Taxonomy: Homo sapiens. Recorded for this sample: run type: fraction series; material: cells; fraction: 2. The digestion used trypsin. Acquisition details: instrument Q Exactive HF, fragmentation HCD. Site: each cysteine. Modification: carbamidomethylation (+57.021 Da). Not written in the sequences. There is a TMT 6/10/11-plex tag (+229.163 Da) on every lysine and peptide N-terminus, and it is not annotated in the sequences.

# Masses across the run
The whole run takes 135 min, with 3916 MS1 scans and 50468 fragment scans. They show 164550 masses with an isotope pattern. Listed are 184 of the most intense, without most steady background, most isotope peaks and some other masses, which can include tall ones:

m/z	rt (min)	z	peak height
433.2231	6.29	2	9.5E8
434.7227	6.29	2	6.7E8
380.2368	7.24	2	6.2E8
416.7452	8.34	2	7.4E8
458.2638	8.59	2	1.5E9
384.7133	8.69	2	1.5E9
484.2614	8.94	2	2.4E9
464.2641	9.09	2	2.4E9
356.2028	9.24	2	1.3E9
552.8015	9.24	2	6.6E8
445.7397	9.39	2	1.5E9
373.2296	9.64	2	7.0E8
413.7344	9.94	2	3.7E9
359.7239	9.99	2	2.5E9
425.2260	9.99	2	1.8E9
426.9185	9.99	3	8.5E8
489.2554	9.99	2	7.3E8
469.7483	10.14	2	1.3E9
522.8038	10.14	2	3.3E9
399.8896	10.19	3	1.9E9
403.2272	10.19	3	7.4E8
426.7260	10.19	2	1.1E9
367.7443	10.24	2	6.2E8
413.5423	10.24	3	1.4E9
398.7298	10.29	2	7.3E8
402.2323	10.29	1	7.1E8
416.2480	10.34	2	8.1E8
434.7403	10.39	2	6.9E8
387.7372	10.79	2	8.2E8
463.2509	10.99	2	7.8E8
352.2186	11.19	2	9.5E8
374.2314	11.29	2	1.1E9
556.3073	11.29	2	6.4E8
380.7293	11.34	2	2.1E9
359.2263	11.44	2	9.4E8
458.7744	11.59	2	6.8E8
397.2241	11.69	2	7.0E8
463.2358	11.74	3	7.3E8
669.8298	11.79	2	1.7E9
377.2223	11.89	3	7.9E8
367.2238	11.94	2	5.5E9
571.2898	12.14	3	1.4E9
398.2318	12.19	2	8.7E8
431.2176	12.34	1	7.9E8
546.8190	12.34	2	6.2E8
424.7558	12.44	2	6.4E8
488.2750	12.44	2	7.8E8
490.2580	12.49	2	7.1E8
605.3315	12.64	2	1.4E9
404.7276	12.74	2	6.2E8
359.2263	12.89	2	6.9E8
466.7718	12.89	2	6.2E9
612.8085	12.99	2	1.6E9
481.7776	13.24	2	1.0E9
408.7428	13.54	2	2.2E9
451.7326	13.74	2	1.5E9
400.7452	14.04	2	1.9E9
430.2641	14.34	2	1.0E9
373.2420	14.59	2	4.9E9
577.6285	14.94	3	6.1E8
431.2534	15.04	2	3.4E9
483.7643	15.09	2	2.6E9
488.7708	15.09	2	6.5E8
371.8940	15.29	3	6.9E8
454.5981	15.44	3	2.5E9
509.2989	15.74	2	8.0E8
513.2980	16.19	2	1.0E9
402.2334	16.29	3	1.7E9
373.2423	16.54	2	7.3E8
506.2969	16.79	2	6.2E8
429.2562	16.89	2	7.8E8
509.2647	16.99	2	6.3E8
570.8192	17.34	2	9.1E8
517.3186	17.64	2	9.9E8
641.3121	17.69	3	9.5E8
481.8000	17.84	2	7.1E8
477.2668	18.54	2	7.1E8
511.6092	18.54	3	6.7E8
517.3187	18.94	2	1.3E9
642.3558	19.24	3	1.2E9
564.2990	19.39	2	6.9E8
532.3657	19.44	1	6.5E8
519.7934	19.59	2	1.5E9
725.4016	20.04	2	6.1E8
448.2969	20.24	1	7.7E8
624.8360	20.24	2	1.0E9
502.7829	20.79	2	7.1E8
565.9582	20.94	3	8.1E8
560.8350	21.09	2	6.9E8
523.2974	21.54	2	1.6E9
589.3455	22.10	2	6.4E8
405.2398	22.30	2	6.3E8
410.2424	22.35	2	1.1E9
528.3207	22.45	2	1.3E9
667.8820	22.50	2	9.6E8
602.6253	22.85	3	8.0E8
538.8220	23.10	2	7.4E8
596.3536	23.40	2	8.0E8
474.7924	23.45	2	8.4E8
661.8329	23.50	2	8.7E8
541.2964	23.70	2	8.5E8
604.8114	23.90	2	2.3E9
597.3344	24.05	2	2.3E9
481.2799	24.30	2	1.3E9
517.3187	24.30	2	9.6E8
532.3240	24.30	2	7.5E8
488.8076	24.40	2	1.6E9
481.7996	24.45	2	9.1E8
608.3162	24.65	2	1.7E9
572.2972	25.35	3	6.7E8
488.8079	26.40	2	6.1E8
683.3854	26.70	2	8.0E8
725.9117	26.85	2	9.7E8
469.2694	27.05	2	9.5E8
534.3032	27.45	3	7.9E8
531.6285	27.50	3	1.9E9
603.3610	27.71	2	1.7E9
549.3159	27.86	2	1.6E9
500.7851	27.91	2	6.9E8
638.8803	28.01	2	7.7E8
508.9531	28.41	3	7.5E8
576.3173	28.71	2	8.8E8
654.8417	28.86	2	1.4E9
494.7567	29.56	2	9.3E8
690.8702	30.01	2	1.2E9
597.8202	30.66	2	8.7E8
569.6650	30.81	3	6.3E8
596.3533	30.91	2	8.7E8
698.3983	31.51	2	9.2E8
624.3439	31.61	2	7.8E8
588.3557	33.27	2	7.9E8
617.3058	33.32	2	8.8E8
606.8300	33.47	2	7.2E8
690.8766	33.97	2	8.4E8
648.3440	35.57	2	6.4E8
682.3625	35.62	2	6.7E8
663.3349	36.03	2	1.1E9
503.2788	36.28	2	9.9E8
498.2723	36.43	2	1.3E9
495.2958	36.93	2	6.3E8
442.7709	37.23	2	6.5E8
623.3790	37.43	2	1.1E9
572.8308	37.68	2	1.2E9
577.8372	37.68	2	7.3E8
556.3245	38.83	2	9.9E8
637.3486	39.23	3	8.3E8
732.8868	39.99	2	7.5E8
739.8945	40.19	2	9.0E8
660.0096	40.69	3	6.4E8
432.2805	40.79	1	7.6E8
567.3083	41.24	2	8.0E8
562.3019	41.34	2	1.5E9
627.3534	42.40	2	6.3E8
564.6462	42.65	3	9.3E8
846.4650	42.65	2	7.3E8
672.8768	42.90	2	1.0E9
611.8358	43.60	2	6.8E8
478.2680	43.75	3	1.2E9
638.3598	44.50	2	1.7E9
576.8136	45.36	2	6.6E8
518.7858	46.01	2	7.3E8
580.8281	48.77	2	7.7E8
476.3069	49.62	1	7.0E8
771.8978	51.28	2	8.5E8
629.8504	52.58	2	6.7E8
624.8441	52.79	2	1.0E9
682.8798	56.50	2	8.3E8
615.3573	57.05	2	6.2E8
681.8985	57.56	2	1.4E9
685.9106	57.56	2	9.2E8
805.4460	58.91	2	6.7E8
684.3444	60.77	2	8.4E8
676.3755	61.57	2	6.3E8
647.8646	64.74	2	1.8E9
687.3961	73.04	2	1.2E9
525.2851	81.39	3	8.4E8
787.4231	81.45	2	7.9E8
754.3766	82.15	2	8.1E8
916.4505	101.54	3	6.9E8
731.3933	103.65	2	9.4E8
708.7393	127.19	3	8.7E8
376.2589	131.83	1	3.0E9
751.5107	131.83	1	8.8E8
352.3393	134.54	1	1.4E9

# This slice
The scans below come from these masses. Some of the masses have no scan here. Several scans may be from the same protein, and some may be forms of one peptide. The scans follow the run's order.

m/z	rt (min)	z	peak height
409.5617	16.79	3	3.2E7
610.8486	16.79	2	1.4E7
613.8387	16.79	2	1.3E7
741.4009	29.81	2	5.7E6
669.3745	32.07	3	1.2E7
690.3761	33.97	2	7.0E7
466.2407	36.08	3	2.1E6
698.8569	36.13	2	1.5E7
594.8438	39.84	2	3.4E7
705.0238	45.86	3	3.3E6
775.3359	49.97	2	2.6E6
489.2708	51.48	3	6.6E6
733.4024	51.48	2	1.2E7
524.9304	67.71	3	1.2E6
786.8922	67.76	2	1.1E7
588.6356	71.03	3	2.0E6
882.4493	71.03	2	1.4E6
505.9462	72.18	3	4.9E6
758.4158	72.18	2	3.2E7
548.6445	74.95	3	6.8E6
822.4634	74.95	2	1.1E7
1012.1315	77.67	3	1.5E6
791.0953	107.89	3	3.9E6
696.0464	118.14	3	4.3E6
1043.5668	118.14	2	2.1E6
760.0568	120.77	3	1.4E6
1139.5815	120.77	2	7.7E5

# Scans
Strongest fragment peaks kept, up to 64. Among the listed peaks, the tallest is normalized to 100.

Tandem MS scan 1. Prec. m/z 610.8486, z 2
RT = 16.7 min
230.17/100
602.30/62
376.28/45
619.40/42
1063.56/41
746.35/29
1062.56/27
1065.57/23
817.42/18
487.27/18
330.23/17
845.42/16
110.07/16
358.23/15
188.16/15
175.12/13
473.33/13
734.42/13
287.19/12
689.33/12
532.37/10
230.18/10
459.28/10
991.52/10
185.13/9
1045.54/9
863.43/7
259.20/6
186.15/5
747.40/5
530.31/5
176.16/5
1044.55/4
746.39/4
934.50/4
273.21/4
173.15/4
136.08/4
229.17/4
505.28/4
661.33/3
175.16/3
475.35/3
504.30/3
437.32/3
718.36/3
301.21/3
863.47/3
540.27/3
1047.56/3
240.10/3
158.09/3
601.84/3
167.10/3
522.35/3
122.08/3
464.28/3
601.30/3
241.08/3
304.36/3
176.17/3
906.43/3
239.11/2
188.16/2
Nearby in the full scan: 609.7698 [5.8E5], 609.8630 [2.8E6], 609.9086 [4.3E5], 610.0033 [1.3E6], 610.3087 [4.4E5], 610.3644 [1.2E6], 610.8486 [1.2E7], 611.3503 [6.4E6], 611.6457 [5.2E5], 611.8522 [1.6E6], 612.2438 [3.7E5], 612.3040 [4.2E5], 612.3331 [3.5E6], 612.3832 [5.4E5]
Annotation: 376.28 = y1 +K, 475.35 = y2 +V, 532.37 = y3 +G, 619.40 = y4 +S, 734.42 = y5 +D, 863.47 = y6 +E, 934.50 = y7 +A, 287.19 = b1 +G, 358.23 = b2 +A, 487.27 = b3 +E, 602.30 = b4 +D, 689.33 = b5 +S, 746.35 = b6 +G, 845.42 = b7 +V, 259.20 = a1, 330.23 = a2, 459.28 = a3, 661.33 = a5, 718.36 = a6, 817.42 = a7, 601.84 = parent-18^2, 230.17 = tag ion
Plausible peptides:
* GAEDSGVK | 99%
Protein: Transforming acidic coiled-coil-containing protein 2 (TACC2, O95359)

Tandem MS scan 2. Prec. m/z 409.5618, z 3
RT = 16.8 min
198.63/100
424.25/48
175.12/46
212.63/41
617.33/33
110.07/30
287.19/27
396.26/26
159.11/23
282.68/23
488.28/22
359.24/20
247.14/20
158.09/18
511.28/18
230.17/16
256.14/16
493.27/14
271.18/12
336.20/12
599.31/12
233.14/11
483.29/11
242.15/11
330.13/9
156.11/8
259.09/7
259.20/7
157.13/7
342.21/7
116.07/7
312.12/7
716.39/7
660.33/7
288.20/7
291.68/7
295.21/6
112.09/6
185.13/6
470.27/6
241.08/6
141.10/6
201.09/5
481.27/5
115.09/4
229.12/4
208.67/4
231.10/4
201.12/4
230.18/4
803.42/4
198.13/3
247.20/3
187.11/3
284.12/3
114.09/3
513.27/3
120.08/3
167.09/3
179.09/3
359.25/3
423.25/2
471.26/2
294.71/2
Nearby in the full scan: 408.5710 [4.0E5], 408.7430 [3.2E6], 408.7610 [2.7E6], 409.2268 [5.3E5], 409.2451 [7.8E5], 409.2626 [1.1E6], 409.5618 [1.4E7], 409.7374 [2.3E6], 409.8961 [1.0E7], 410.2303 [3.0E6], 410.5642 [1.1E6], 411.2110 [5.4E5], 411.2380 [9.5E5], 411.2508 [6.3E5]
Annotation: 175.12 = y1 +R, 288.20 = y2 +L, 359.24 = y3 +A, 488.28 = y4 +E, 617.33 = y5 +E, 716.39 = y6 +V, 803.42 = y7 +S, 287.19 = b1 +G, 424.25 = b2 +H, 212.63 = b2^2, 511.28 = b3 +S, 256.14 = b3^2, 158.09 = y1-17, 271.18 = y2-17, 342.21 = y3-17, 470.27 = y4-18, 471.26 = y4-17, 599.31 = y5-18, 493.27 = b3-18, 247.14 = b3-18^2, 259.20 = a1, 396.26 = a2, 483.29 = a3, 157.13 = int. AL-28, 159.11 = int. SV-28, 185.13 = int. AL, 187.11 = int. SV, 201.09 = int. EA, 201.12 = int. VE-28, 229.12 = int. VE, 231.10 = int. EE-28, 241.08 = int. EE-18, 259.09 = int. EE, 312.12 = int. EEA-18, 330.13 = int. EEA, 110.07 = immonium H, 112.09 = immonium R-17, 230.17 = tag ion
Plausible peptides:
* GHSVEEALR | 99%
Protein: Epiplakin (EPPK1, P58107)

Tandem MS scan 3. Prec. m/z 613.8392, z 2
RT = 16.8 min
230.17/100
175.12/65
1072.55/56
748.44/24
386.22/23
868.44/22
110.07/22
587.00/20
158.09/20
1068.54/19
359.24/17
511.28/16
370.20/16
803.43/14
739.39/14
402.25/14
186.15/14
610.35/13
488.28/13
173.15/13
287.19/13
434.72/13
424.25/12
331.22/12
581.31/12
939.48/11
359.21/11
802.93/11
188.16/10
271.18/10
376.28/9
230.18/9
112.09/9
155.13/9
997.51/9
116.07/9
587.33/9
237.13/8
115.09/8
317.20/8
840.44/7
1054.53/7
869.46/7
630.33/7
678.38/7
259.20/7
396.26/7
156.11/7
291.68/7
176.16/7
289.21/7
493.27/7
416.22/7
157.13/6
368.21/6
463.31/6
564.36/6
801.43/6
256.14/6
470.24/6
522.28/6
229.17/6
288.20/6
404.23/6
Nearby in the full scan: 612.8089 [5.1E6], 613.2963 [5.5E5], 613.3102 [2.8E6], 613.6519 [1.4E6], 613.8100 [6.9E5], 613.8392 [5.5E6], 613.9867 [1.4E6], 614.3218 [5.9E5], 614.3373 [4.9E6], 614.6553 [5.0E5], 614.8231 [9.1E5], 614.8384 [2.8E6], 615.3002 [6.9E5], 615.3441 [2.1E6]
Same neutral mass as scan 2, at another charge and at about the same time. Shared peaks include scan 2's b1, b2, b3, y1, y2, y3, y4 and y7.
Annotation: 175.12 = y1 +R, 288.20 = y2 +L, 359.24 = y3 +A, 488.28 = y4 +E, 803.43 = y7 +SVE, 287.19 = b1 +G, 424.25 = b2 +H, 511.28 = b3 +S, 610.35 = b4 +V, 739.39 = b5 +E, 370.20 = b5^2, 868.44 = b6 +E, 434.72 = b6^2, 939.48 = b7 +A, 470.24 = b7^2, 158.09 = y1-17, 271.18 = y2-17, 493.27 = b3-18, 259.20 = a1, 396.26 = a2, 840.44 = a6, 110.07 = immonium H, 112.09 = immonium R-17, 230.17 = tag ion
Plausible peptides:
* GHSVEEALR | 99%
Protein: Epiplakin (EPPK1, P58107)

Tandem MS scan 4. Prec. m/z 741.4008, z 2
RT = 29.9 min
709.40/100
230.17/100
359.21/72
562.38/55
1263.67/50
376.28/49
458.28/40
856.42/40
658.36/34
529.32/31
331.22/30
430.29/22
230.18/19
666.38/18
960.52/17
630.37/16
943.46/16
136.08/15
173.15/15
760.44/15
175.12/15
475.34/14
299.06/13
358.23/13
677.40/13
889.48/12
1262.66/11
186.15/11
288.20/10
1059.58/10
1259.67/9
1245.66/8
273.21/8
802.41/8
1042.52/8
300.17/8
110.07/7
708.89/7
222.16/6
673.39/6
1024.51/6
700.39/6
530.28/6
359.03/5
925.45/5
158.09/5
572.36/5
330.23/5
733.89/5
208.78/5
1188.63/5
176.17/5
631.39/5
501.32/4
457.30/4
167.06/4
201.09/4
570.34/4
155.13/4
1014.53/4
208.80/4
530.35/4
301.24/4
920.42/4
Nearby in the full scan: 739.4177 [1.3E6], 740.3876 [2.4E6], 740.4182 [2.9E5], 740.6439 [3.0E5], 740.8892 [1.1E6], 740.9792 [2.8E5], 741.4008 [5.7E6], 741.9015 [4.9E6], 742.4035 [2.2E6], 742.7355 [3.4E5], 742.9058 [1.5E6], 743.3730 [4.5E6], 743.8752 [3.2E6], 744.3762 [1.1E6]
Annotation: 376.28 = y1 +K, 475.34 = y2 +V, 562.38 = y3 +S, 677.40 = y4 +D, 1024.51 = y7 +AEM(+15.99), 359.21 = b1 +E, 458.28 = b2 +V, 529.32 = b3 +A, 658.36 = b4 +E, 920.42 = b6 +M(+15.99)D, 760.44 = y5-64, 889.48 = y6-64, 960.52 = y7-64, 1059.58 = y8-64, 856.42 = b6-64, 943.46 = b7-64, 1042.52 = b8-64, 331.22 = a1, 430.29 = a2, 501.32 = a3, 630.37 = a4, 709.40 = parent-64^2, 230.17 = tag ion
Plausible peptides:
* EVAEM(+15.99)DSVK | 99%
Protein: Epiplakin (EPPK1, P58107)

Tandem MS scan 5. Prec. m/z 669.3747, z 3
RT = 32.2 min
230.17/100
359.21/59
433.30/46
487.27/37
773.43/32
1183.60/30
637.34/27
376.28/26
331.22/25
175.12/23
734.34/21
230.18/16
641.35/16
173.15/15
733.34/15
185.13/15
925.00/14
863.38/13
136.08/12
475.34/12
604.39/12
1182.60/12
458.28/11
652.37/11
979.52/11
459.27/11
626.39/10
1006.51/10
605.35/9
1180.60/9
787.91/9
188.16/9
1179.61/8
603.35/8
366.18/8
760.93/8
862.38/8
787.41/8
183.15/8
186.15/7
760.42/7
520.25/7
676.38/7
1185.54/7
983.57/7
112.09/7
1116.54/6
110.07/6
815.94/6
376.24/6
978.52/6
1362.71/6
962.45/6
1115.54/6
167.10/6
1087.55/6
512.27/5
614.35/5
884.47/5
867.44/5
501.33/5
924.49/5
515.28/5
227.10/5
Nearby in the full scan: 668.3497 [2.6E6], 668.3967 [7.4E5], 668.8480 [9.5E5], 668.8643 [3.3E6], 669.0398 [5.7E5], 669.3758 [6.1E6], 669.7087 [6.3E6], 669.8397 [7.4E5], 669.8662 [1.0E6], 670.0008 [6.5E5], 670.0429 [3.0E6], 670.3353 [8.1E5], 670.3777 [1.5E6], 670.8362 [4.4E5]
Annotation: 376.28 = y1 +K, 433.30 = y2 +G, 605.35 = y4 +GD, 676.38 = y5 +A, 773.43 = y6 +P, 983.57 = y8 +PI, 760.42 = y13^2, 359.21 = b1 +E, 487.27 = b2 +Q, 641.35 = b4 +PG, 867.44 = b6 +PE, 512.27 = b7^2 +R, 787.41 = b13^2, 815.94 = y14-17^2, 1006.51 = b7-17, 331.22 = a1, 459.27 = a2, 112.09 = immonium R-17, 230.17 = tag ion, 760.93 = y13^2+i, 787.91 = b13^2+i
Plausible peptides:
* EQPGPERPIPAGDGK | 99%
Protein: Transforming acidic coiled-coil-containing protein 2 (TACC2, O95359)

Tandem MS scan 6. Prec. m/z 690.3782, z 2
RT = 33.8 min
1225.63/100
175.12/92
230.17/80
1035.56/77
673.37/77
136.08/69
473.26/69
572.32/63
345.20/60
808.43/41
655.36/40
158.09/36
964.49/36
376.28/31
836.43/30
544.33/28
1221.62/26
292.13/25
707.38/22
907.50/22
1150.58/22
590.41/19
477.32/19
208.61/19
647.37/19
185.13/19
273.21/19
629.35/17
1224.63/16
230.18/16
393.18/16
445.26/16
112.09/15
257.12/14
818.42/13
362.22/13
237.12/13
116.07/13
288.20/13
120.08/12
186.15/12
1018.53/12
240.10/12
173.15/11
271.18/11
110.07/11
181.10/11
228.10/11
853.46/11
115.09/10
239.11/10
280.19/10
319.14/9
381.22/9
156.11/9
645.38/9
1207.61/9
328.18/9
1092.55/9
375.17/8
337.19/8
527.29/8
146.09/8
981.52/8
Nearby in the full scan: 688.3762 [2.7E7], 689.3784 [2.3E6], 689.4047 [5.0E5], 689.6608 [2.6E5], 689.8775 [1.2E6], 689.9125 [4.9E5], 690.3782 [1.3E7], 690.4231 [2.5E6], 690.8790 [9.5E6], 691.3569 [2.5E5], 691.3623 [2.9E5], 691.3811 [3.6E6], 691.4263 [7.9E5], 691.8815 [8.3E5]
Annotation: 175.12 = y1 +R, 288.20 = y2 +L, 707.38 = y5 +YQQ, 808.43 = y6 +T, 907.50 = y7 +V, 1035.56 = y8 +Q, 345.20 = b1 +D, 473.26 = b2 +Q, 572.32 = b3 +V, 673.37 = b4 +T, 836.43 = b5 +Y, 964.49 = b6 +Q, 1092.55 = b7 +Q, 158.09 = y1-17, 271.18 = y2-17, 527.29 = y4-17, 1018.53 = y8-17, 655.36 = b4-18, 818.42 = b5-18, 445.26 = a2, 645.38 = a4, 257.12 = int. QQ, 292.13 = int. YQ, 375.17 = int. TYQ-18, 393.18 = int. TYQ, 112.09 = immonium R-17, 136.08 = immonium Y, 230.17 = tag ion
Plausible peptides:
* DQVTYQQLR | 99%
Protein: Epiplakin (EPPK1, P58107)

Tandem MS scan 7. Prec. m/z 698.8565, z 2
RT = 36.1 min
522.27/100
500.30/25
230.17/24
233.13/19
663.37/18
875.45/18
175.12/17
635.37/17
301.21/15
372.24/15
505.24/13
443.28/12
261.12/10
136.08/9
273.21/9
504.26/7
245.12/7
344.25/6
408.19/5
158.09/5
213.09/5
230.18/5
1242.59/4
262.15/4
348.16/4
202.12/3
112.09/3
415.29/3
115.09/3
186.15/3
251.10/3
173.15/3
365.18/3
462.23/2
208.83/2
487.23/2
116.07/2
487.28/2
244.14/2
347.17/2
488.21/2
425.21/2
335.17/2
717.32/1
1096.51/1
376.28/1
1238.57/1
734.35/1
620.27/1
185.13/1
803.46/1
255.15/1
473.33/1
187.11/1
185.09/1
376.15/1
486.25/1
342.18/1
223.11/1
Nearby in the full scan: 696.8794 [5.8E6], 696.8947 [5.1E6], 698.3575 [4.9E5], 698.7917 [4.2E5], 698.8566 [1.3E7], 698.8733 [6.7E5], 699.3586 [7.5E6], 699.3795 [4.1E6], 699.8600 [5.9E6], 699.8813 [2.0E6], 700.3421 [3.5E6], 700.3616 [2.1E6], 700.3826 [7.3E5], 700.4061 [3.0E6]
Annotation: 175.12 = y1 +R, 262.15 = y2 +S, 425.21 = y3 +Y, 522.27 = y4 +P, 734.35 = y6 +PD, 1096.51 = y10, 301.21 = b1 +A, 372.24 = b2 +A, 443.28 = b3 +A, 500.30 = b4 +G, 663.37 = b5 +Y, 875.45 = b7 +PD, 158.09 = y1-17, 244.14 = y2-18, 245.12 = y2-17, 408.19 = y3-17, 504.26 = y4-18, 505.24 = y4-17, 620.27 = y5-17, 717.32 = y6-17, 273.21 = a1, 344.25 = a2, 415.29 = a3, 635.37 = a5, 185.09 = int. PD-28, 213.09 = int. PD, 223.11 = int. YS-28, 233.13 = int. YP-28, 251.10 = int. YS, 261.12 = int. YP, 348.16 = int. PYS, 376.15 = int. YPD, 112.09 = immonium R-17, 136.08 = immonium Y, 230.17 = tag ion
Plausible peptides:
* AAAGYPDPYSR | 99%
Protein: Epiplakin (EPPK1, P58107)

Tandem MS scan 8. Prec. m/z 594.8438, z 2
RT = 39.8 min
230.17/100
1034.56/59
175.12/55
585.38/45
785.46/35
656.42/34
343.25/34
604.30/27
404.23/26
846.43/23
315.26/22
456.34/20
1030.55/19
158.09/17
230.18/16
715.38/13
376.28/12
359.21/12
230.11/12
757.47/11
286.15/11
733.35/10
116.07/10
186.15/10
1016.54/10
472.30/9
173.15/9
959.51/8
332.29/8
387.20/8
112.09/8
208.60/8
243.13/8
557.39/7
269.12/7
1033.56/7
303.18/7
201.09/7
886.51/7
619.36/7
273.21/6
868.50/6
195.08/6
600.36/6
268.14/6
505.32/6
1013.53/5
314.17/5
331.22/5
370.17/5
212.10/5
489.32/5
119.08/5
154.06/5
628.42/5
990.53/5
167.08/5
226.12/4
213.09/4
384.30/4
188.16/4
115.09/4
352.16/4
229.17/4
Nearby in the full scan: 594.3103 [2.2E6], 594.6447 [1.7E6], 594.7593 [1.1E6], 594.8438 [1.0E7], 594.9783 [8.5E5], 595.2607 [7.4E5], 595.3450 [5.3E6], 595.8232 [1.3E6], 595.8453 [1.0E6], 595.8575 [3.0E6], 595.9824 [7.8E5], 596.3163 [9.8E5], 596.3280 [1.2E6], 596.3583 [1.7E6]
Annotation: 175.12 = y1 +R, 303.18 = y2 +Q, 404.23 = y3 +T, 604.30 = y5 +AE, 733.35 = y6 +E, 846.43 = y7 +L, 343.25 = b1 +L, 456.34 = b2 +L, 585.38 = b3 +E, 656.42 = b4 +A, 785.46 = b5 +E, 886.51 = b6 +T, 158.09 = y1-17, 286.15 = y2-17, 387.20 = y3-17, 868.50 = b6-18, 315.26 = a1, 557.39 = a3, 628.42 = a4, 757.47 = a5, 201.09 = int. EA, 212.10 = int. TQ-18, 230.11 = int. TQ, 243.13 = int. LE, 314.17 = int. LEA, 112.09 = immonium R-17, 230.17 = tag ion
Plausible peptides:
* LLEAETQR | 99%
Protein: Epiplakin (EPPK1, P58107)

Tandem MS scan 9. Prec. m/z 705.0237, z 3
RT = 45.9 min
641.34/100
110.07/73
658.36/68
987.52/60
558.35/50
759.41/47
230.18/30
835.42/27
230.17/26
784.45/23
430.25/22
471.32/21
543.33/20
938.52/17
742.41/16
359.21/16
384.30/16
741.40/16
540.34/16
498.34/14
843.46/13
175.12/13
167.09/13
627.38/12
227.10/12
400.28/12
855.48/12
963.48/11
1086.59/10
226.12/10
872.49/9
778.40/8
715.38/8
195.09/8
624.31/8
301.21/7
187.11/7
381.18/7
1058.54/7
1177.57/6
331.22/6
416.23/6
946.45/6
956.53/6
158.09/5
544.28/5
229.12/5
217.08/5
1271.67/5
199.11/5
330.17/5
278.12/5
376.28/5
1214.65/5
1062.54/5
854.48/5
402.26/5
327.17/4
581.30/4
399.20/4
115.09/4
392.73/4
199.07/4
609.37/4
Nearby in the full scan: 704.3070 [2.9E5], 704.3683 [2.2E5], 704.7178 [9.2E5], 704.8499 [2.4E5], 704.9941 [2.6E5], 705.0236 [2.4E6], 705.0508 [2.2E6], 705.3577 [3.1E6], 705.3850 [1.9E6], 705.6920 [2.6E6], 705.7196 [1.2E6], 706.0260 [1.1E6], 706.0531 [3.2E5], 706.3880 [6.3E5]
Annotation: 175.12 = y1 +R, 359.21 = b1 +E, 430.25 = b2 +A, 543.33 = b3 +L, 658.36 = b4 +D, 759.41 = b5 +T, 872.49 = b6 +I, 987.52 = b7 +D, 1086.59 = b8 +V, 1214.65 = b9 +Q, 1271.67 = b10 +G, 158.09 = y1-17, 416.23 = y4-64, 544.28 = y5-64, 641.34 = y6-64, 778.40 = y7-64, 835.42 = y8-64, 963.48 = y9-64, 1062.54 = y10-64, 1177.57 = y11-64, 741.40 = b5-18, 854.48 = b6-18, 331.22 = a1, 402.26 = a2, 327.17 = int. PQT, 330.17 = int. LDT, 110.07 = immonium H, 230.17 = tag ion
Plausible peptides:
* EALDTIDVQGHPQTGM(+15.99)R | 99%
Protein: Transforming acidic coiled-coil-containing protein 2 (TACC2, O95359)

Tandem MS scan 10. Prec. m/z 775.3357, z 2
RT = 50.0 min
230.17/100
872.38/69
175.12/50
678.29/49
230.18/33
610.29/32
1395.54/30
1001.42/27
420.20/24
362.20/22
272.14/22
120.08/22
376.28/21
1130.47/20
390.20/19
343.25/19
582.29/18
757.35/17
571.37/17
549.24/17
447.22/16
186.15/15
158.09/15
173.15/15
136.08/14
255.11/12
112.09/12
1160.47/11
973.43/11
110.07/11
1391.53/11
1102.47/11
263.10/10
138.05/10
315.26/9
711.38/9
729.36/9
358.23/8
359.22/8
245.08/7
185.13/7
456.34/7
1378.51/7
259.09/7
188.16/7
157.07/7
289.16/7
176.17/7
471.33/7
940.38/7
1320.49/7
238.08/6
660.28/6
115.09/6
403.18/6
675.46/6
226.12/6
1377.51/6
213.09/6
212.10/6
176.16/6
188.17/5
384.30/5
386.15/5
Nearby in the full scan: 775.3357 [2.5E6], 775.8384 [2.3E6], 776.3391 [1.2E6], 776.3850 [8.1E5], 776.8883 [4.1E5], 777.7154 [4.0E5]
Annotation: 175.12 = y1 +R, 289.16 = y2 +N, 420.20 = y3 +M, 549.24 = y4 +E, 678.29 = y5 +E, 940.38 = y7 +FD, 1160.47 = y9 +GY, 390.20 = b1 +C, 447.22 = b2 +G, 610.29 = b3 +Y, 757.35 = b4 +F, 872.38 = b5 +D, 1001.42 = b6 +E, 1130.47 = b7 +E, 158.09 = y1-17, 272.14 = y2-17, 403.18 = y3-17, 660.28 = y5-18, 362.20 = a1, 582.29 = a3, 729.36 = a4, 973.43 = a6, 1102.47 = a7, 245.08 = int. DE, 259.09 = int. EE, 263.10 = int. FD, 112.09 = immonium R-17, 120.08 = immonium F, 136.08 = immonium Y, 230.17 = tag ion
Plausible peptides:
* CGYFDEEMNR | 99%
Protein: Epiplakin (EPPK1, P58107)

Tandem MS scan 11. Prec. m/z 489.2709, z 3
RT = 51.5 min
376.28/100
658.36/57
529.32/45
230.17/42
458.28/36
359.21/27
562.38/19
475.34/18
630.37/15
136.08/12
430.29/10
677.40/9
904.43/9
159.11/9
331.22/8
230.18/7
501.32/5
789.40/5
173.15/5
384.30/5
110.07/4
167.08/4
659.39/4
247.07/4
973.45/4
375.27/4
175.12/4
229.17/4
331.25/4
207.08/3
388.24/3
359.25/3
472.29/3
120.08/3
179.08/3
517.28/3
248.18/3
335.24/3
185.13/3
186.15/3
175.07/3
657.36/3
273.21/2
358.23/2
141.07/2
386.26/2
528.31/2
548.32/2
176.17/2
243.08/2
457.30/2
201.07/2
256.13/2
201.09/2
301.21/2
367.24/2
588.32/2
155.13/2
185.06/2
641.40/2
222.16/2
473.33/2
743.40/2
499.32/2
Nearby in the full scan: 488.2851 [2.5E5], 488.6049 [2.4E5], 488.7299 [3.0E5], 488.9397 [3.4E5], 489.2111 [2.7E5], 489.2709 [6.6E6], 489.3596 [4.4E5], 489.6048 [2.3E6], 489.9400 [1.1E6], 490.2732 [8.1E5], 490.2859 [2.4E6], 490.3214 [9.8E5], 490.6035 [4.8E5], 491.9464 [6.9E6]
Compared with scan 4, this peptide measures about 16.00 Da lighter. The peaks in common include that scan's b1, b2, b3, b4, y1, y2, y3 and y4. Shifted by that mass: that scan's b6 to 904.43.
Annotation: 376.28 = y1 +K, 475.34 = y2 +V, 562.38 = y3 +S, 677.40 = y4 +D, 359.21 = b1 +E, 458.28 = b2 +V, 529.32 = b3 +A, 658.36 = b4 +E, 789.40 = b5 +M, 904.43 = b6 +D, 359.25 = y1-17, 659.39 = y4-18, 973.45 = b7-18, 331.22 = a1, 430.29 = a2, 501.32 = a3, 630.37 = a4, 201.09 = int. AE, 247.07 = int. MD, 230.17 = tag ion
Plausible peptides:
* EVAEMDSVK | 99%
Protein: Epiplakin (EPPK1, P58107)

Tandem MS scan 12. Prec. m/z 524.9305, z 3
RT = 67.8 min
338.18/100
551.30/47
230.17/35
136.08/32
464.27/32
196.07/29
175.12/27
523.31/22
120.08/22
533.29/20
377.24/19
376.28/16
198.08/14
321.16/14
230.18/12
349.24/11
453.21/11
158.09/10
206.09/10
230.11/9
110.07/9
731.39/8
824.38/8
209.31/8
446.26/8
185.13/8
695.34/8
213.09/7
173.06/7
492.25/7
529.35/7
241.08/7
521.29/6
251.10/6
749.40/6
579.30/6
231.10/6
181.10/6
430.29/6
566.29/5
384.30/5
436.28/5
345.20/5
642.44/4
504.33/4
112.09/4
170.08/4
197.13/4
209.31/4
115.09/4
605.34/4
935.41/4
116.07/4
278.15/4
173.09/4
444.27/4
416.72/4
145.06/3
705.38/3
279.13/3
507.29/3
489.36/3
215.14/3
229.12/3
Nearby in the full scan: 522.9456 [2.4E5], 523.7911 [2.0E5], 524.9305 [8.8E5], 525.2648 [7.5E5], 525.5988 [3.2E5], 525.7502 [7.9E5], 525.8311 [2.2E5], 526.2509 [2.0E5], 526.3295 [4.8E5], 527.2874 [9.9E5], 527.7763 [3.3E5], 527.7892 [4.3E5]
Annotation: 175.12 = y1 +R, 338.18 = y2 +Y, 453.21 = y3 +D, 566.29 = y4 +L, 695.34 = y5 +E, 824.38 = y6 +E, 377.24 = b1 +F, 464.27 = b2 +S, 551.30 = b3 +S, 749.40 = b5 +PT, 158.09 = y1-17, 321.16 = y2-17, 446.26 = b2-18, 533.29 = b3-18, 731.39 = b5-18, 349.24 = a1, 436.28 = a2, 523.31 = a3, 213.09 = int. TE-18, 229.12 = int. LD, 231.10 = int. TE, 112.09 = immonium R-17, 120.08 = immonium F, 136.08 = immonium Y, 230.17 = tag ion
Plausible peptides:
* FSSPTEELDYR | 99%
Protein: Transforming acidic coiled-coil-containing protein 2 (TACC2, O95359)

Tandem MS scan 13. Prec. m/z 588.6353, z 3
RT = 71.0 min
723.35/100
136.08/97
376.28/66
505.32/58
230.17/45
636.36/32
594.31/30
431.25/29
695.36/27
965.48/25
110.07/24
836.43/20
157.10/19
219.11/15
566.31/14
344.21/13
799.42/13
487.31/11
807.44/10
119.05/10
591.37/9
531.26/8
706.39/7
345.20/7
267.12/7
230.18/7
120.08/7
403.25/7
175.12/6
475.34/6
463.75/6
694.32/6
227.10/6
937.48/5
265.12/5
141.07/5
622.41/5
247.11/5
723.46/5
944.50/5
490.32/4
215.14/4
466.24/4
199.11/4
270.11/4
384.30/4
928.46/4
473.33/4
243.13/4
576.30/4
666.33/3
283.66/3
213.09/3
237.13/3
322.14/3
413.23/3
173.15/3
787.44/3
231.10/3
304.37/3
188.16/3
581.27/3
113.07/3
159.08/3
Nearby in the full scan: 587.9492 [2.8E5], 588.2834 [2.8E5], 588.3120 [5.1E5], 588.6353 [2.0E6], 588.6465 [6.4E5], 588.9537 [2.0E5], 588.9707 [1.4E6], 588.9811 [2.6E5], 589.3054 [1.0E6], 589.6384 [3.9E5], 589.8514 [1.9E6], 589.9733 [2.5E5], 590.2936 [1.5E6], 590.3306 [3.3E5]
Annotation: 376.28 = y1 +K, 505.32 = y2 +E, 636.36 = y3 +M, 799.42 = y4 +Y, 928.46 = y5 +E, 344.21 = b1 +N, 431.25 = b2 +S, 594.31 = b3 +Y, 723.35 = b4 +E, 836.43 = b5 +I, 965.48 = b6 +E, 487.31 = y2-18, 413.23 = b2-18, 576.30 = b3-18, 403.25 = a2, 566.31 = a3, 695.36 = a4, 937.48 = a6, 215.14 = int. EI-28, 243.13 = int. EI, 136.08 = immonium Y, 230.17 = tag ion
Plausible peptides:
* NSYEIEYMEK | 99%
Protein: Transforming acidic coiled-coil-containing protein 2 (TACC2, O95359)

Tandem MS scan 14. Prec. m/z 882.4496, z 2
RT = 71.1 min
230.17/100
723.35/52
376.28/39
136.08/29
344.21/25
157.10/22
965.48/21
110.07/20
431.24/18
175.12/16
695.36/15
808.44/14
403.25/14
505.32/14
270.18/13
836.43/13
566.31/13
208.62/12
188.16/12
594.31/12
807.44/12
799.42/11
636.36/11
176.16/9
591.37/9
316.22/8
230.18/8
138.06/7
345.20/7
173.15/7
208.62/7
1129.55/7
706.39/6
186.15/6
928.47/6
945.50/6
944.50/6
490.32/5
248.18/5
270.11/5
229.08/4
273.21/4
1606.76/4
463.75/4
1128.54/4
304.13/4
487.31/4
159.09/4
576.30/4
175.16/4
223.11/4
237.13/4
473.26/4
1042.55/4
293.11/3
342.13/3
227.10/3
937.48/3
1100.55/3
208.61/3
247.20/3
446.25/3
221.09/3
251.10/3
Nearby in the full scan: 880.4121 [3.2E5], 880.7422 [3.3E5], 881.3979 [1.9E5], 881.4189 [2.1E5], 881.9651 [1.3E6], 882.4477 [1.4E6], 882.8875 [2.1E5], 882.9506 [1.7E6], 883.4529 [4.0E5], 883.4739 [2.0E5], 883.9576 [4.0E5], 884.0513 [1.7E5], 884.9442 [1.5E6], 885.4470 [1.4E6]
The same neutral mass as scan 13, in a different charge state and at about the same time. Recurring here: scan 13's b4, b5, b6, y1, y2, y3, y4 and y5.
Annotation: 376.28 = y1 +K, 505.32 = y2 +E, 636.36 = y3 +M, 799.42 = y4 +Y, 928.47 = y5 +E, 344.21 = b1 +N, 431.24 = b2 +S, 594.31 = b3 +Y, 723.35 = b4 +E, 836.43 = b5 +I, 965.48 = b6 +E, 1128.54 = b7 +Y, 487.31 = y2-18, 576.30 = b3-18, 316.22 = a1, 403.25 = a2, 566.31 = a3, 695.36 = a4, 808.44 = a5, 937.48 = a6, 1100.55 = a7, 223.11 = int. SY-28, 251.10 = int. SY, 293.11 = int. YE, 136.08 = immonium Y, 230.17 = tag ion
Plausible peptides:
* NSYEIEYMEK | 99%
Protein: Transforming acidic coiled-coil-containing protein 2 (TACC2, O95359)

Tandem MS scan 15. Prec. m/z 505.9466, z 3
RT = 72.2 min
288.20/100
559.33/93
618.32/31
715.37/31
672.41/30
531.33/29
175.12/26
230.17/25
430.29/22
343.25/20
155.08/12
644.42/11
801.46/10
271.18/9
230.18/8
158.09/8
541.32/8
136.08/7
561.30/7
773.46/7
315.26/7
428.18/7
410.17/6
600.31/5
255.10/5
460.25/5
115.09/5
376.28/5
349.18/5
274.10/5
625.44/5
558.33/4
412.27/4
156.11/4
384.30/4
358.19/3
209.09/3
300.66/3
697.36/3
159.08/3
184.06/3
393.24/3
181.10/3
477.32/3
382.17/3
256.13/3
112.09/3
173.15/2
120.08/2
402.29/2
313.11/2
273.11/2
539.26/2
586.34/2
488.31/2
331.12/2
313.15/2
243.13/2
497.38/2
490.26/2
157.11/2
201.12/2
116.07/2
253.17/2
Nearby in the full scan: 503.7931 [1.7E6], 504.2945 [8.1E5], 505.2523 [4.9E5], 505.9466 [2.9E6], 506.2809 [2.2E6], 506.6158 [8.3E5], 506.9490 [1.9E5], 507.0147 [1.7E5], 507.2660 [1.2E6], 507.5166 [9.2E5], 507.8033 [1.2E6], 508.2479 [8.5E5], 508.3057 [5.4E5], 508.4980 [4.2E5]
Annotation: 175.12 = y1 +R, 288.20 = y2 +L, 460.25 = y4 +GD, 561.30 = y5 +T, 618.32 = y6 +G, 715.37 = y7 +P, 358.19 = y7^2, 343.25 = b1 +L, 430.29 = b2 +S, 559.33 = b3 +E, 672.41 = b4 +L, 801.46 = b5 +E, 157.11 = y1-18, 158.09 = y1-17, 271.18 = y2-17, 600.31 = y6-18, 300.66 = y6-18^2, 697.36 = y7-18, 349.18 = y7-18^2, 412.27 = b2-18, 541.32 = b3-18, 315.26 = a1, 402.29 = a2, 531.33 = a3, 644.42 = a4, 773.46 = a5, 155.08 = int. PG, 159.08 = int. GT, 243.13 = int. EL, 256.13 = int. PGT, 274.10 = int. TGD, 313.15 = int. PGTG, 331.12 = int. GTGD, 428.18 = int. PGTGD, 112.09 = immonium R-17, 230.17 = tag ion
Plausible peptides:
* LSELEPGTGDLR | 99%
Protein: Epiplakin (EPPK1, P58107)

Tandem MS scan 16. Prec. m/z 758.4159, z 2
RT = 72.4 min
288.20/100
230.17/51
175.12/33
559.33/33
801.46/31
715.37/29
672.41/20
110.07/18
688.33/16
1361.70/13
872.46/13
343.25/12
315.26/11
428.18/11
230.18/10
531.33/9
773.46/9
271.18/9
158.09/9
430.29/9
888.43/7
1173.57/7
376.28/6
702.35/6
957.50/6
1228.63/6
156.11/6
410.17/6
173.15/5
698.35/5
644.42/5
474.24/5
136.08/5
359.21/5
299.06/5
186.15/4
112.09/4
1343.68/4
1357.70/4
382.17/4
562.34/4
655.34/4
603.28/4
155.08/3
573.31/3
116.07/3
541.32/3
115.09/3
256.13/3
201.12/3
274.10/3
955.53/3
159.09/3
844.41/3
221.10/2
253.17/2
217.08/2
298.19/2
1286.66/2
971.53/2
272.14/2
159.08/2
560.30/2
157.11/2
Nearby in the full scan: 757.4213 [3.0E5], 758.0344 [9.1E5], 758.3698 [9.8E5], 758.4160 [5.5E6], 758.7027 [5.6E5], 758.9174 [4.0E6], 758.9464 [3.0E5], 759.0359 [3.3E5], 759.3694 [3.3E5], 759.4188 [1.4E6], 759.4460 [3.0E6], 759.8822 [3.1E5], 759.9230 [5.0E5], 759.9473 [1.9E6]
The same neutral mass as scan 15, in a different charge state and at about the same time. The peaks in common include scan 15's b1, b2, b3, b4, b5, y1, y2 and y7.
Annotation: 175.12 = y1 +R, 288.20 = y2 +L, 715.37 = y7, 844.41 = y8 +E, 957.50 = y9 +L, 1173.57 = y11 +SE, 343.25 = b1 +L, 430.29 = b2 +S, 559.33 = b3 +E, 672.41 = b4 +L, 801.46 = b5 +E, 955.53 = b7 +PG, 1228.63 = b10 +TGD, 157.11 = y1-18, 158.09 = y1-17, 271.18 = y2-17, 698.35 = y7-17, 541.32 = b3-18, 315.26 = a1, 531.33 = a3, 644.42 = a4, 773.46 = a5, 155.08 = int. PG, 159.08 = int. GT, 217.08 = int. SE, 256.13 = int. PGT, 274.10 = int. TGD, 428.18 = int. PGTGD, 112.09 = immonium R-17, 230.17 = tag ion
Plausible peptides:
* LSELEPGTGDLR | 99%
Protein: Epiplakin (EPPK1, P58107)
Probable second peptide in the scan: EVDDALVEM(+15.99)HWVEGQNR, 3+, precursor 758.03. Ions: 474.24 = y4, 573.31 = b3, 603.28 = y5, 688.33 = b4, 702.35 = y6, 872.46 = b6, 888.43 = y7, 971.53 = b7

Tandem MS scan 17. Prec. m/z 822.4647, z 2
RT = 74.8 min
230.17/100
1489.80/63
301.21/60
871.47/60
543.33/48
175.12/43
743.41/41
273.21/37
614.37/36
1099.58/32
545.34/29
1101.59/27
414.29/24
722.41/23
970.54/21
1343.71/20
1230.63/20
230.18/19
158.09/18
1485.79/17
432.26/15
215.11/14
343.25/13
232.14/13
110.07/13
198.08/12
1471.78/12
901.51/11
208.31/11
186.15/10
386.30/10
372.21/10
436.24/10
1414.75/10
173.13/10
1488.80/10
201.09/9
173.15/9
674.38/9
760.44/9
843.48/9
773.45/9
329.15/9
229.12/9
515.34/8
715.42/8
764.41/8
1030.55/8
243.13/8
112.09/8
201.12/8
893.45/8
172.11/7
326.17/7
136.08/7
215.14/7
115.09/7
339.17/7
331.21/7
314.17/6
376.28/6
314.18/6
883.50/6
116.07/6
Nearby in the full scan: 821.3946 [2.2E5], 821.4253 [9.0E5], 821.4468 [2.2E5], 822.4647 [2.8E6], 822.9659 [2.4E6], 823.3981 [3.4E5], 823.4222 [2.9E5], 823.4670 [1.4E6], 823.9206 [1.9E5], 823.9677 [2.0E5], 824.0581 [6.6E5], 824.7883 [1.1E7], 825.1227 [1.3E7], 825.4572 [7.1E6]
Annotation: 175.12 = y1 +R, 232.14 = y2 +G, 331.21 = y3 +V, 432.26 = y4 +T, 545.34 = y5 +I, 674.38 = y6 +E, 773.45 = y7 +V, 901.51 = y8 +Q, 1030.55 = y9 +E, 1101.59 = y10 +A, 1230.63 = y11 +E, 1343.71 = y12 +L, 301.21 = b1 +A, 414.29 = b2 +L, 543.33 = b3 +E, 614.37 = b4 +A, 743.41 = b5 +E, 871.47 = b6 +Q, 970.54 = b7 +V, 1099.58 = b8 +E, 158.09 = y1-17, 215.11 = y2-17, 314.18 = y3-17, 883.50 = y8-18, 273.21 = a1, 386.30 = a2, 515.34 = a3, 715.42 = a5, 843.48 = a6, 173.13 = int. TV-28, 201.09 = int. EA, 201.12 = int. TV, 215.14 = int. IT, 229.12 = int. VE, 243.13 = int. LE, 314.17 = int. LEA, 329.15 = int. AEQ, 112.09 = immonium R-17, 230.17 = tag ion
Plausible peptides:
* ALEAEQVEITVGR | 99%
Protein: Epiplakin (EPPK1, P58107)

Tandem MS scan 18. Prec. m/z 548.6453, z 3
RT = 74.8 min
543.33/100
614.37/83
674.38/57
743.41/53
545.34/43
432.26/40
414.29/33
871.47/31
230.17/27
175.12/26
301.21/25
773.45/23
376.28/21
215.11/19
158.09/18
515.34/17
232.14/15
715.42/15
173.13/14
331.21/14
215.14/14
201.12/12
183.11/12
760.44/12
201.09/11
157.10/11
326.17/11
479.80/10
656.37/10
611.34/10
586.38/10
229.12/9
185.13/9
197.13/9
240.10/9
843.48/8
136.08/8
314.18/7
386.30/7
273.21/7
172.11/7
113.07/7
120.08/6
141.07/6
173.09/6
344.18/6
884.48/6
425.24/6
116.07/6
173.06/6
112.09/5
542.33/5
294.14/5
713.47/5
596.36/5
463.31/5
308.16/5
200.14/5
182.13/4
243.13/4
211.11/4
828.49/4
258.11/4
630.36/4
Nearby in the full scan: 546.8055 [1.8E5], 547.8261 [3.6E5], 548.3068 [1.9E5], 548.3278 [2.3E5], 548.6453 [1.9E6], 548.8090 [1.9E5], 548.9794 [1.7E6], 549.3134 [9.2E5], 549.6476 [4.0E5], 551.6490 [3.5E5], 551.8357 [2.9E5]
The same neutral mass as scan 17, in a different charge state and at about the same time. Recurring here: scan 17's b6, y1, y2, y3, y4, y5, y6 and y7.
Annotation: 175.12 = y1 +R, 232.14 = y2 +G, 331.21 = y3 +V, 432.26 = y4 +T, 545.34 = y5 +I, 674.38 = y6 +E, 773.45 = y7 +V, 301.21 = b1 +A, 414.29 = b2 +L, 543.33 = b3 +E, 614.37 = b4 +A, 743.41 = b5 +E, 871.47 = b6 +Q, 158.09 = y1-17, 215.11 = y2-17, 314.18 = y3-17, 656.37 = y6-18, 884.48 = y8-17, 596.36 = b4-18, 273.21 = a1, 386.30 = a2, 515.34 = a3, 586.38 = a4, 715.42 = a5, 843.48 = a6, 157.10 = int. VG, 173.09 = int. EA-28, 173.13 = int. TV-28, 183.11 = int. TV-18, 197.13 = int. IT-18, 201.09 = int. EA, 201.12 = int. TV, 211.11 = int. VE-18, 215.14 = int. IT, 229.12 = int. VE, 240.10 = int. EQ-18, 243.13 = int. LE, 258.11 = int. EQ, 326.17 = int. EIT-18, 344.18 = int. EIT, 112.09 = immonium R-17, 230.17 = tag ion
Plausible peptides:
* ALEAEQVEITVGR | 99%
Protein: Epiplakin (EPPK1, P58107)

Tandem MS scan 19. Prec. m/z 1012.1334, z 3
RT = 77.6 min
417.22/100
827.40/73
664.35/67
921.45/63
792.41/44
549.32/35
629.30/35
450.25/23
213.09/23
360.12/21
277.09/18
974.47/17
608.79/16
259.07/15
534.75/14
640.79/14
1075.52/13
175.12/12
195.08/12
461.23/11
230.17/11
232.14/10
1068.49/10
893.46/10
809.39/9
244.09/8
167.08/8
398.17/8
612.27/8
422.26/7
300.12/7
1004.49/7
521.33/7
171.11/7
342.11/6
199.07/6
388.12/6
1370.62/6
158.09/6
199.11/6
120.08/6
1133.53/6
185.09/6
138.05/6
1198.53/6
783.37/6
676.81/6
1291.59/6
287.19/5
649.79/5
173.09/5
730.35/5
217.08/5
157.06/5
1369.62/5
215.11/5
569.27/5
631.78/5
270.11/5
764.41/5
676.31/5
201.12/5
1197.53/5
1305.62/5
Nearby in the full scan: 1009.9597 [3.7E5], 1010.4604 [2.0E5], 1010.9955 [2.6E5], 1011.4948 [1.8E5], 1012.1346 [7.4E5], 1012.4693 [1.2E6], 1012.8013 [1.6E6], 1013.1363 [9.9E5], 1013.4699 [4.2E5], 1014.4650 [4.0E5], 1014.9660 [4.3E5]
Annotation: 175.12 = y1 +R, 232.14 = y2 +G, 417.22 = y4 +GQ, 629.30 = y6 +PD, 730.35 = y7 +T, 827.40 = y8 +P, 974.47 = y9 +F, 1075.52 = y10 +T, 1291.59 = y12 +SE, 287.19 = b1 +G, 450.25 = b2 +Y, 549.32 = b3 +V, 664.35 = b4 +D, 792.41 = b5 +Q, 921.45 = b6 +E, 1068.49 = b7 +M(+15.99), 1197.53 = b8 +E, 1369.62 = b10 +TA, 158.09 = y1-17, 215.11 = y2-17, 612.27 = y6-17, 809.39 = y8-18, 1004.49 = b7-64, 1133.53 = b8-64, 1305.62 = b10-64, 422.26 = a2, 521.33 = a3, 764.41 = a5, 893.46 = a6, 171.11 = int. PT-28, 173.09 = int. TA, 185.09 = int. PD-28, 199.07 = int. SE-18, 199.11 = int. PT, 201.12 = int. LS, 213.09 = int. PD, 217.08 = int. SE, 244.09 = int. DQ, 259.07 = int. EM(+15.99)-18, 270.11 = int. PDG, 277.09 = int. EM(+15.99), 398.17 = int. PDGQ, 120.08 = immonium F, 230.17 = tag ion, 1198.53 = b8+i, 1370.62 = b10+i
Plausible peptides:
* GYVDQEM(+15.99)ETALSSSSETFPTPDGQGR | 99%
Protein: Epiplakin (EPPK1, P58107)

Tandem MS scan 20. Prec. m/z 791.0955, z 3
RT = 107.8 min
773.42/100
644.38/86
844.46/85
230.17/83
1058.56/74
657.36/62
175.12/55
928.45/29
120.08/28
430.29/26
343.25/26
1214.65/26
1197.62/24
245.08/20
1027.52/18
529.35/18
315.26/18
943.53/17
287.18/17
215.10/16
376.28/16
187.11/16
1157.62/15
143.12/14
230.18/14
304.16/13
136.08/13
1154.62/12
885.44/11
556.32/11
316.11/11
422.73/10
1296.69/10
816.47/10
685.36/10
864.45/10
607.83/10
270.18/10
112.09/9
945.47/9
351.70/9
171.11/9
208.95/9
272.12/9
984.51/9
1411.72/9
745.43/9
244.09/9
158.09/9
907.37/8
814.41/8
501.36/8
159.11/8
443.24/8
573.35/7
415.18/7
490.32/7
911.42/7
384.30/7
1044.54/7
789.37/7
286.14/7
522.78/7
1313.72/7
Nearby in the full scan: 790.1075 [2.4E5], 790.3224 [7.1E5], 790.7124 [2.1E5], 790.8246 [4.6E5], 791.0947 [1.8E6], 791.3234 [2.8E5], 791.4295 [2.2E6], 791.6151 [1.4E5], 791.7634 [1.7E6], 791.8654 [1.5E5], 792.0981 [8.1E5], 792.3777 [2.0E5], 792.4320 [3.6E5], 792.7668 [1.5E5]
Annotation: 175.12 = y1 +R, 304.16 = y2 +E, 573.35 = y4 +LR, 287.18 = y4^2, 351.70 = y5^2 +E, 945.47 = y7 +NE, 1044.54 = y8 +V, 522.78 = y8^2, 607.83 = y10^2 +GL, 1313.72 = y11 +V, 657.36 = y11^2, 864.45 = y15^2, 343.25 = b1 +L, 430.29 = b2 +S, 529.35 = b3 +V, 644.38 = b4 +D, 773.42 = b5 +E, 844.46 = b6 +A, 943.53 = b7 +V, 1058.56 = b8 +D, 1157.62 = b9 +V, 1214.65 = b10 +G, 158.09 = y1-17, 443.24 = y3-17, 556.32 = y4-17, 685.36 = y5-17, 814.41 = y6-17, 928.45 = y7-17, 1027.52 = y8-17, 1197.62 = y10-17, 1296.69 = y11-17, 1411.72 = y12-17, 315.26 = a1, 501.36 = a3, 745.43 = a5, 816.47 = a6, 143.12 = int. AV-28, 159.11 = int. SV-28, 171.11 = int. AV, 187.11 = int. SV, 215.10 = int. VD, 244.09 = int. NE, 245.08 = int. DE, 270.18 = int. VGL, 272.12 = int. DVG, 286.14 = int. AVD, 316.11 = int. DEA, 415.18 = int. VDEA, 112.09 = immonium R-17, 230.17 = tag ion
Plausible peptides:
* LSVDEAVDVGLVNEELRER | 99%
Protein: Epiplakin (EPPK1, P58107)

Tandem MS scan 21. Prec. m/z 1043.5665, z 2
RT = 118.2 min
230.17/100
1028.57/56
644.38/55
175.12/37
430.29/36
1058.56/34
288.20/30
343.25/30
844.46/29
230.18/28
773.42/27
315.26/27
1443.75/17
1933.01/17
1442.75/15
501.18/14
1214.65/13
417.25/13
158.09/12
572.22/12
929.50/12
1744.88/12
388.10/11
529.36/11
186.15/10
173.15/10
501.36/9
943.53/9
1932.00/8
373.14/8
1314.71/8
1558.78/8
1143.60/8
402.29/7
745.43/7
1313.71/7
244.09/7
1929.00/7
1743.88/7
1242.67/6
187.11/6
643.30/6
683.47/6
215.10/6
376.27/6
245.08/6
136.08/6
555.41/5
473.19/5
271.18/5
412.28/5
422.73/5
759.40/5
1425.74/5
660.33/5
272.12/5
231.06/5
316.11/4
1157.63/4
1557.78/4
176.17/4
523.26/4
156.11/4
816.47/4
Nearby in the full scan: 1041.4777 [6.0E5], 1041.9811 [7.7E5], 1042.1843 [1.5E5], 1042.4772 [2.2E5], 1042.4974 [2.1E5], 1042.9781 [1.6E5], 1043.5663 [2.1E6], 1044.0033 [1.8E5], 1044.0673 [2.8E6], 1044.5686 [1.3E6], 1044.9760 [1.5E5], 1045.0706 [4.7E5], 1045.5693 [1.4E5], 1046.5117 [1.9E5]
Compared with scan 20, the neutral mass is about 285.15 Da lighter. Recurring here: scan 20's b4, b5, b6, b7, b8, b9, b10 and y1. Shifted by that mass: scan 20's y4 to 288.20 (y2 here), y7 to 660.33 (y5 here), y8 to 759.40 (y6 here), y11 to 1028.57 (y9 here).
Annotation: 175.12 = y1 +R, 288.20 = y2 +L, 417.25 = y3 +E, 660.33 = y5 +NE, 759.40 = y6 +V, 929.50 = y8 +GL, 1028.57 = y9 +V, 1143.60 = y10 +D, 1242.67 = y11 +V, 1313.71 = y12 +A, 1442.75 = y13 +E, 1557.78 = y14 +D, 1743.88 = y16 +SV, 343.25 = b1 +L, 430.29 = b2 +S, 529.36 = b3 +V, 644.38 = b4 +D, 773.42 = b5 +E, 844.46 = b6 +A, 943.53 = b7 +V, 1058.56 = b8 +D, 1157.63 = b9 +V, 1214.65 = b10 +G, 158.09 = y1-17, 271.18 = y2-17, 643.30 = y5-17, 412.28 = b2-18, 315.26 = a1, 402.29 = a2, 501.36 = a3, 745.43 = a5, 816.47 = a6, 187.11 = int. SV, 215.10 = int. VD, 244.09 = int. NE, 245.08 = int. DE, 272.12 = int. DVG, 316.11 = int. DEA, 373.14 = int. NEE, 230.17 = tag ion, 1314.71 = y12+i, 1443.75 = y13+i, 1558.78 = y14+i, 1744.88 = y16+i
Plausible peptides:
* LSVDEAVDVGLVNEELR | 99%
Protein: Epiplakin (EPPK1, P58107)

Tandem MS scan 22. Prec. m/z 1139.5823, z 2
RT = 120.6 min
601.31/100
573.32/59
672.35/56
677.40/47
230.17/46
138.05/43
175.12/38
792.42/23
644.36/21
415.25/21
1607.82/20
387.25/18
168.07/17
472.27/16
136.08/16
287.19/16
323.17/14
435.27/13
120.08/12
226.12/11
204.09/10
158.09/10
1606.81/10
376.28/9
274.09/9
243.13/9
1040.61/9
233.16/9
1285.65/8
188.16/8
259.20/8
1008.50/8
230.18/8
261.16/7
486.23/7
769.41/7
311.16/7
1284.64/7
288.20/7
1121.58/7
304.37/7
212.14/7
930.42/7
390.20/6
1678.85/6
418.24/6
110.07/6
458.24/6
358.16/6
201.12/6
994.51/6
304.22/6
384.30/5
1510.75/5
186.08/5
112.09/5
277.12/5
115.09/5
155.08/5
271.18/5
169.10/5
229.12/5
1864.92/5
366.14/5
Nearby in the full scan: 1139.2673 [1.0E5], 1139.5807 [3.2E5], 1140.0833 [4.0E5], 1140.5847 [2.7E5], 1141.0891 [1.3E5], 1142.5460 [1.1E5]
Annotation: 175.12 = y1 +R, 288.20 = y2 +L, 435.27 = y3 +F, 677.40 = y5 +LE, 792.42 = y6 +D, 1008.50 = y8 +TD, 1121.58 = y9 +L, 1284.64 = y10 +Y, 1606.81 = y13 +PPQ, 287.19 = b1 +G, 415.25 = b2 +Q, 472.27 = b3 +G, 601.31 = b4 +E, 672.35 = b5 +A, 769.41 = b6 +P, 994.51 = b8 +PQ, 158.09 = y1-17, 271.18 = y2-17, 418.24 = y3-17, 259.20 = a1, 387.25 = a2, 573.32 = a4, 644.36 = a5, 169.10 = int. AP, 201.12 = int. DL-28, 226.12 = int. PQ, 229.12 = int. DL, 233.16 = int. FL-28, 243.13 = int. LE, 261.16 = int. FL, 277.12 = int. EF, 323.17 = int. PPQ, 358.16 = int. DLE, 390.20 = int. LEF, 486.23 = int. PPQY, 112.09 = immonium R-17, 120.08 = immonium F, 136.08 = immonium Y, 230.17 = tag ion, 1285.65 = y10+i
Plausible peptides:
* GQGEAPPQYLTDDLEFLR | 99%
Protein: Transforming acidic coiled-coil-containing protein 2 (TACC2, O95359)

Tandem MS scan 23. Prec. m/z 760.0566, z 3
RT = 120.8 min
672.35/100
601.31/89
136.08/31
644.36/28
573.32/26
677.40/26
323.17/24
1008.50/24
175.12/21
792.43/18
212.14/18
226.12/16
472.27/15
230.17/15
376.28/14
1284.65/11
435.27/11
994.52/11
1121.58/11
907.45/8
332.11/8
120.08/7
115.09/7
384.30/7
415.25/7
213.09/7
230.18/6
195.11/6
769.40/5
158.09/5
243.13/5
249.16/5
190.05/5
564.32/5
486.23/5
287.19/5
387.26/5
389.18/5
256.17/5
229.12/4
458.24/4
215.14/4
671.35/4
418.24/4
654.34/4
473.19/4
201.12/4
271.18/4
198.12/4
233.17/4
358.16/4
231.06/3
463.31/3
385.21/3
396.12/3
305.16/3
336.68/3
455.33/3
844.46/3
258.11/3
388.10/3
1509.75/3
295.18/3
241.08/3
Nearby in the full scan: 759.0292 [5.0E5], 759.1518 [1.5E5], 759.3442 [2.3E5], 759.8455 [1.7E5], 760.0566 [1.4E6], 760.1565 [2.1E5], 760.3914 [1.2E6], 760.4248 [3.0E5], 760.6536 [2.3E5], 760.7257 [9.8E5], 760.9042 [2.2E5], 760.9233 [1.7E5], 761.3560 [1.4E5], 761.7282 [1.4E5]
The same neutral mass as scan 22, at another charge and at about the same time. Recurring here: that scan's b8, y1, y3, y5, y6, y8, y9 and y10.
Annotation: 175.12 = y1 +R, 435.27 = y3 +FL, 564.32 = y4 +E, 677.40 = y5 +L, 792.43 = y6 +D, 907.45 = y7 +D, 1008.50 = y8 +T, 1121.58 = y9 +L, 1284.65 = y10 +Y, 1509.75 = y12 +PQ, 287.19 = b1 +G, 415.25 = b2 +Q, 472.27 = b3 +G, 601.31 = b4 +E, 672.35 = b5 +A, 769.40 = b6 +P, 994.52 = b8 +PQ, 158.09 = y1-17, 271.18 = y2-17, 418.24 = y3-17, 654.34 = b5-18, 387.26 = a2, 573.32 = a4, 644.36 = a5, 195.11 = int. PP, 198.12 = int. PQ-28, 201.12 = int. DL-28, 215.14 = int. LT, 226.12 = int. PQ, 229.12 = int. DL, 231.06 = int. DD, 243.13 = int. LE, 258.11 = int. GEA, 323.17 = int. PPQ, 332.11 = int. TDD, 358.16 = int. DLE, 389.18 = int. PQY, 473.19 = int. DDLE, 486.23 = int. PPQY, 120.08 = immonium F, 136.08 = immonium Y, 230.17 = tag ion
Plausible peptides:
* GQGEAPPQYLTDDLEFLR | 99%
Protein: Transforming acidic coiled-coil-containing protein 2 (TACC2, O95359)

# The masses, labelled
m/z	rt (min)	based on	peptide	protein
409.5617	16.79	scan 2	GHSVEEALR	EPPK1
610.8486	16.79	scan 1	GAEDSGVK	TACC2
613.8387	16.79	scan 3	GHSVEEALR	EPPK1
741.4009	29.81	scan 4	EVAEM(+15.99)DSVK	EPPK1
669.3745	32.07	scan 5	EQPGPERPIPAGDGK	TACC2
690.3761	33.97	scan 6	DQVTYQQLR	EPPK1
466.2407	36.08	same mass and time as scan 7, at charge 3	AAAGYPDPYSR	EPPK1
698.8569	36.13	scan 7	AAAGYPDPYSR	EPPK1
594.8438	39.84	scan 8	LLEAETQR	EPPK1
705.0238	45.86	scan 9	EALDTIDVQGHPQTGM(+15.99)R	TACC2
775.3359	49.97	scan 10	CGYFDEEMNR	EPPK1
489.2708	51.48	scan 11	EVAEMDSVK	EPPK1
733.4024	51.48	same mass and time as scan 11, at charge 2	EVAEMDSVK	EPPK1
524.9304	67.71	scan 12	FSSPTEELDYR	TACC2
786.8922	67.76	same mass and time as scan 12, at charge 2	FSSPTEELDYR	TACC2
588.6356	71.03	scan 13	NSYEIEYMEK	TACC2
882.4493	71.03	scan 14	NSYEIEYMEK	TACC2
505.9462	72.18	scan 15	LSELEPGTGDLR	EPPK1
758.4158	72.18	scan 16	LSELEPGTGDLR	EPPK1
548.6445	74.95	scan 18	ALEAEQVEITVGR	EPPK1
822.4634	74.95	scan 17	ALEAEQVEITVGR	EPPK1
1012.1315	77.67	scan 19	GYVDQEM(+15.99)ETALSSSSETFPTPDGQGR	EPPK1
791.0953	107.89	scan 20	LSVDEAVDVGLVNEELRER	EPPK1
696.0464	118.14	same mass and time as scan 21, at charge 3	LSVDEAVDVGLVNEELR	EPPK1
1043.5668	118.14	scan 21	LSVDEAVDVGLVNEELR	EPPK1
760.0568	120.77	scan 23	GQGEAPPQYLTDDLEFLR	TACC2
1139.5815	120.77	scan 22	GQGEAPPQYLTDDLEFLR	TACC2

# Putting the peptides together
- Scans 1, 5, 9, 12, 13, 14, 22 and 23: 6 peptides of Transforming acidic coiled-coil-containing protein 2 (TACC2, O95359). These scans cover residues 291-308, 365-381, 1247-1254, 1777-1791 and 2510-2530 of its 2948 residues.
- Scans 2, 3, 4, 6, 7, 8, 10, 11, 15, 16, 17, 18, 19, 20 and 21: 11 peptides of Epiplakin (EPPK1, P58107). These scans cover residues 188-199, 661-669, 867-874, 1067-1092, 1323-1333, 1410-1418, 1556-1564, 1707-1716, 1949-1967 and 2102-2114 of its 5088 residues.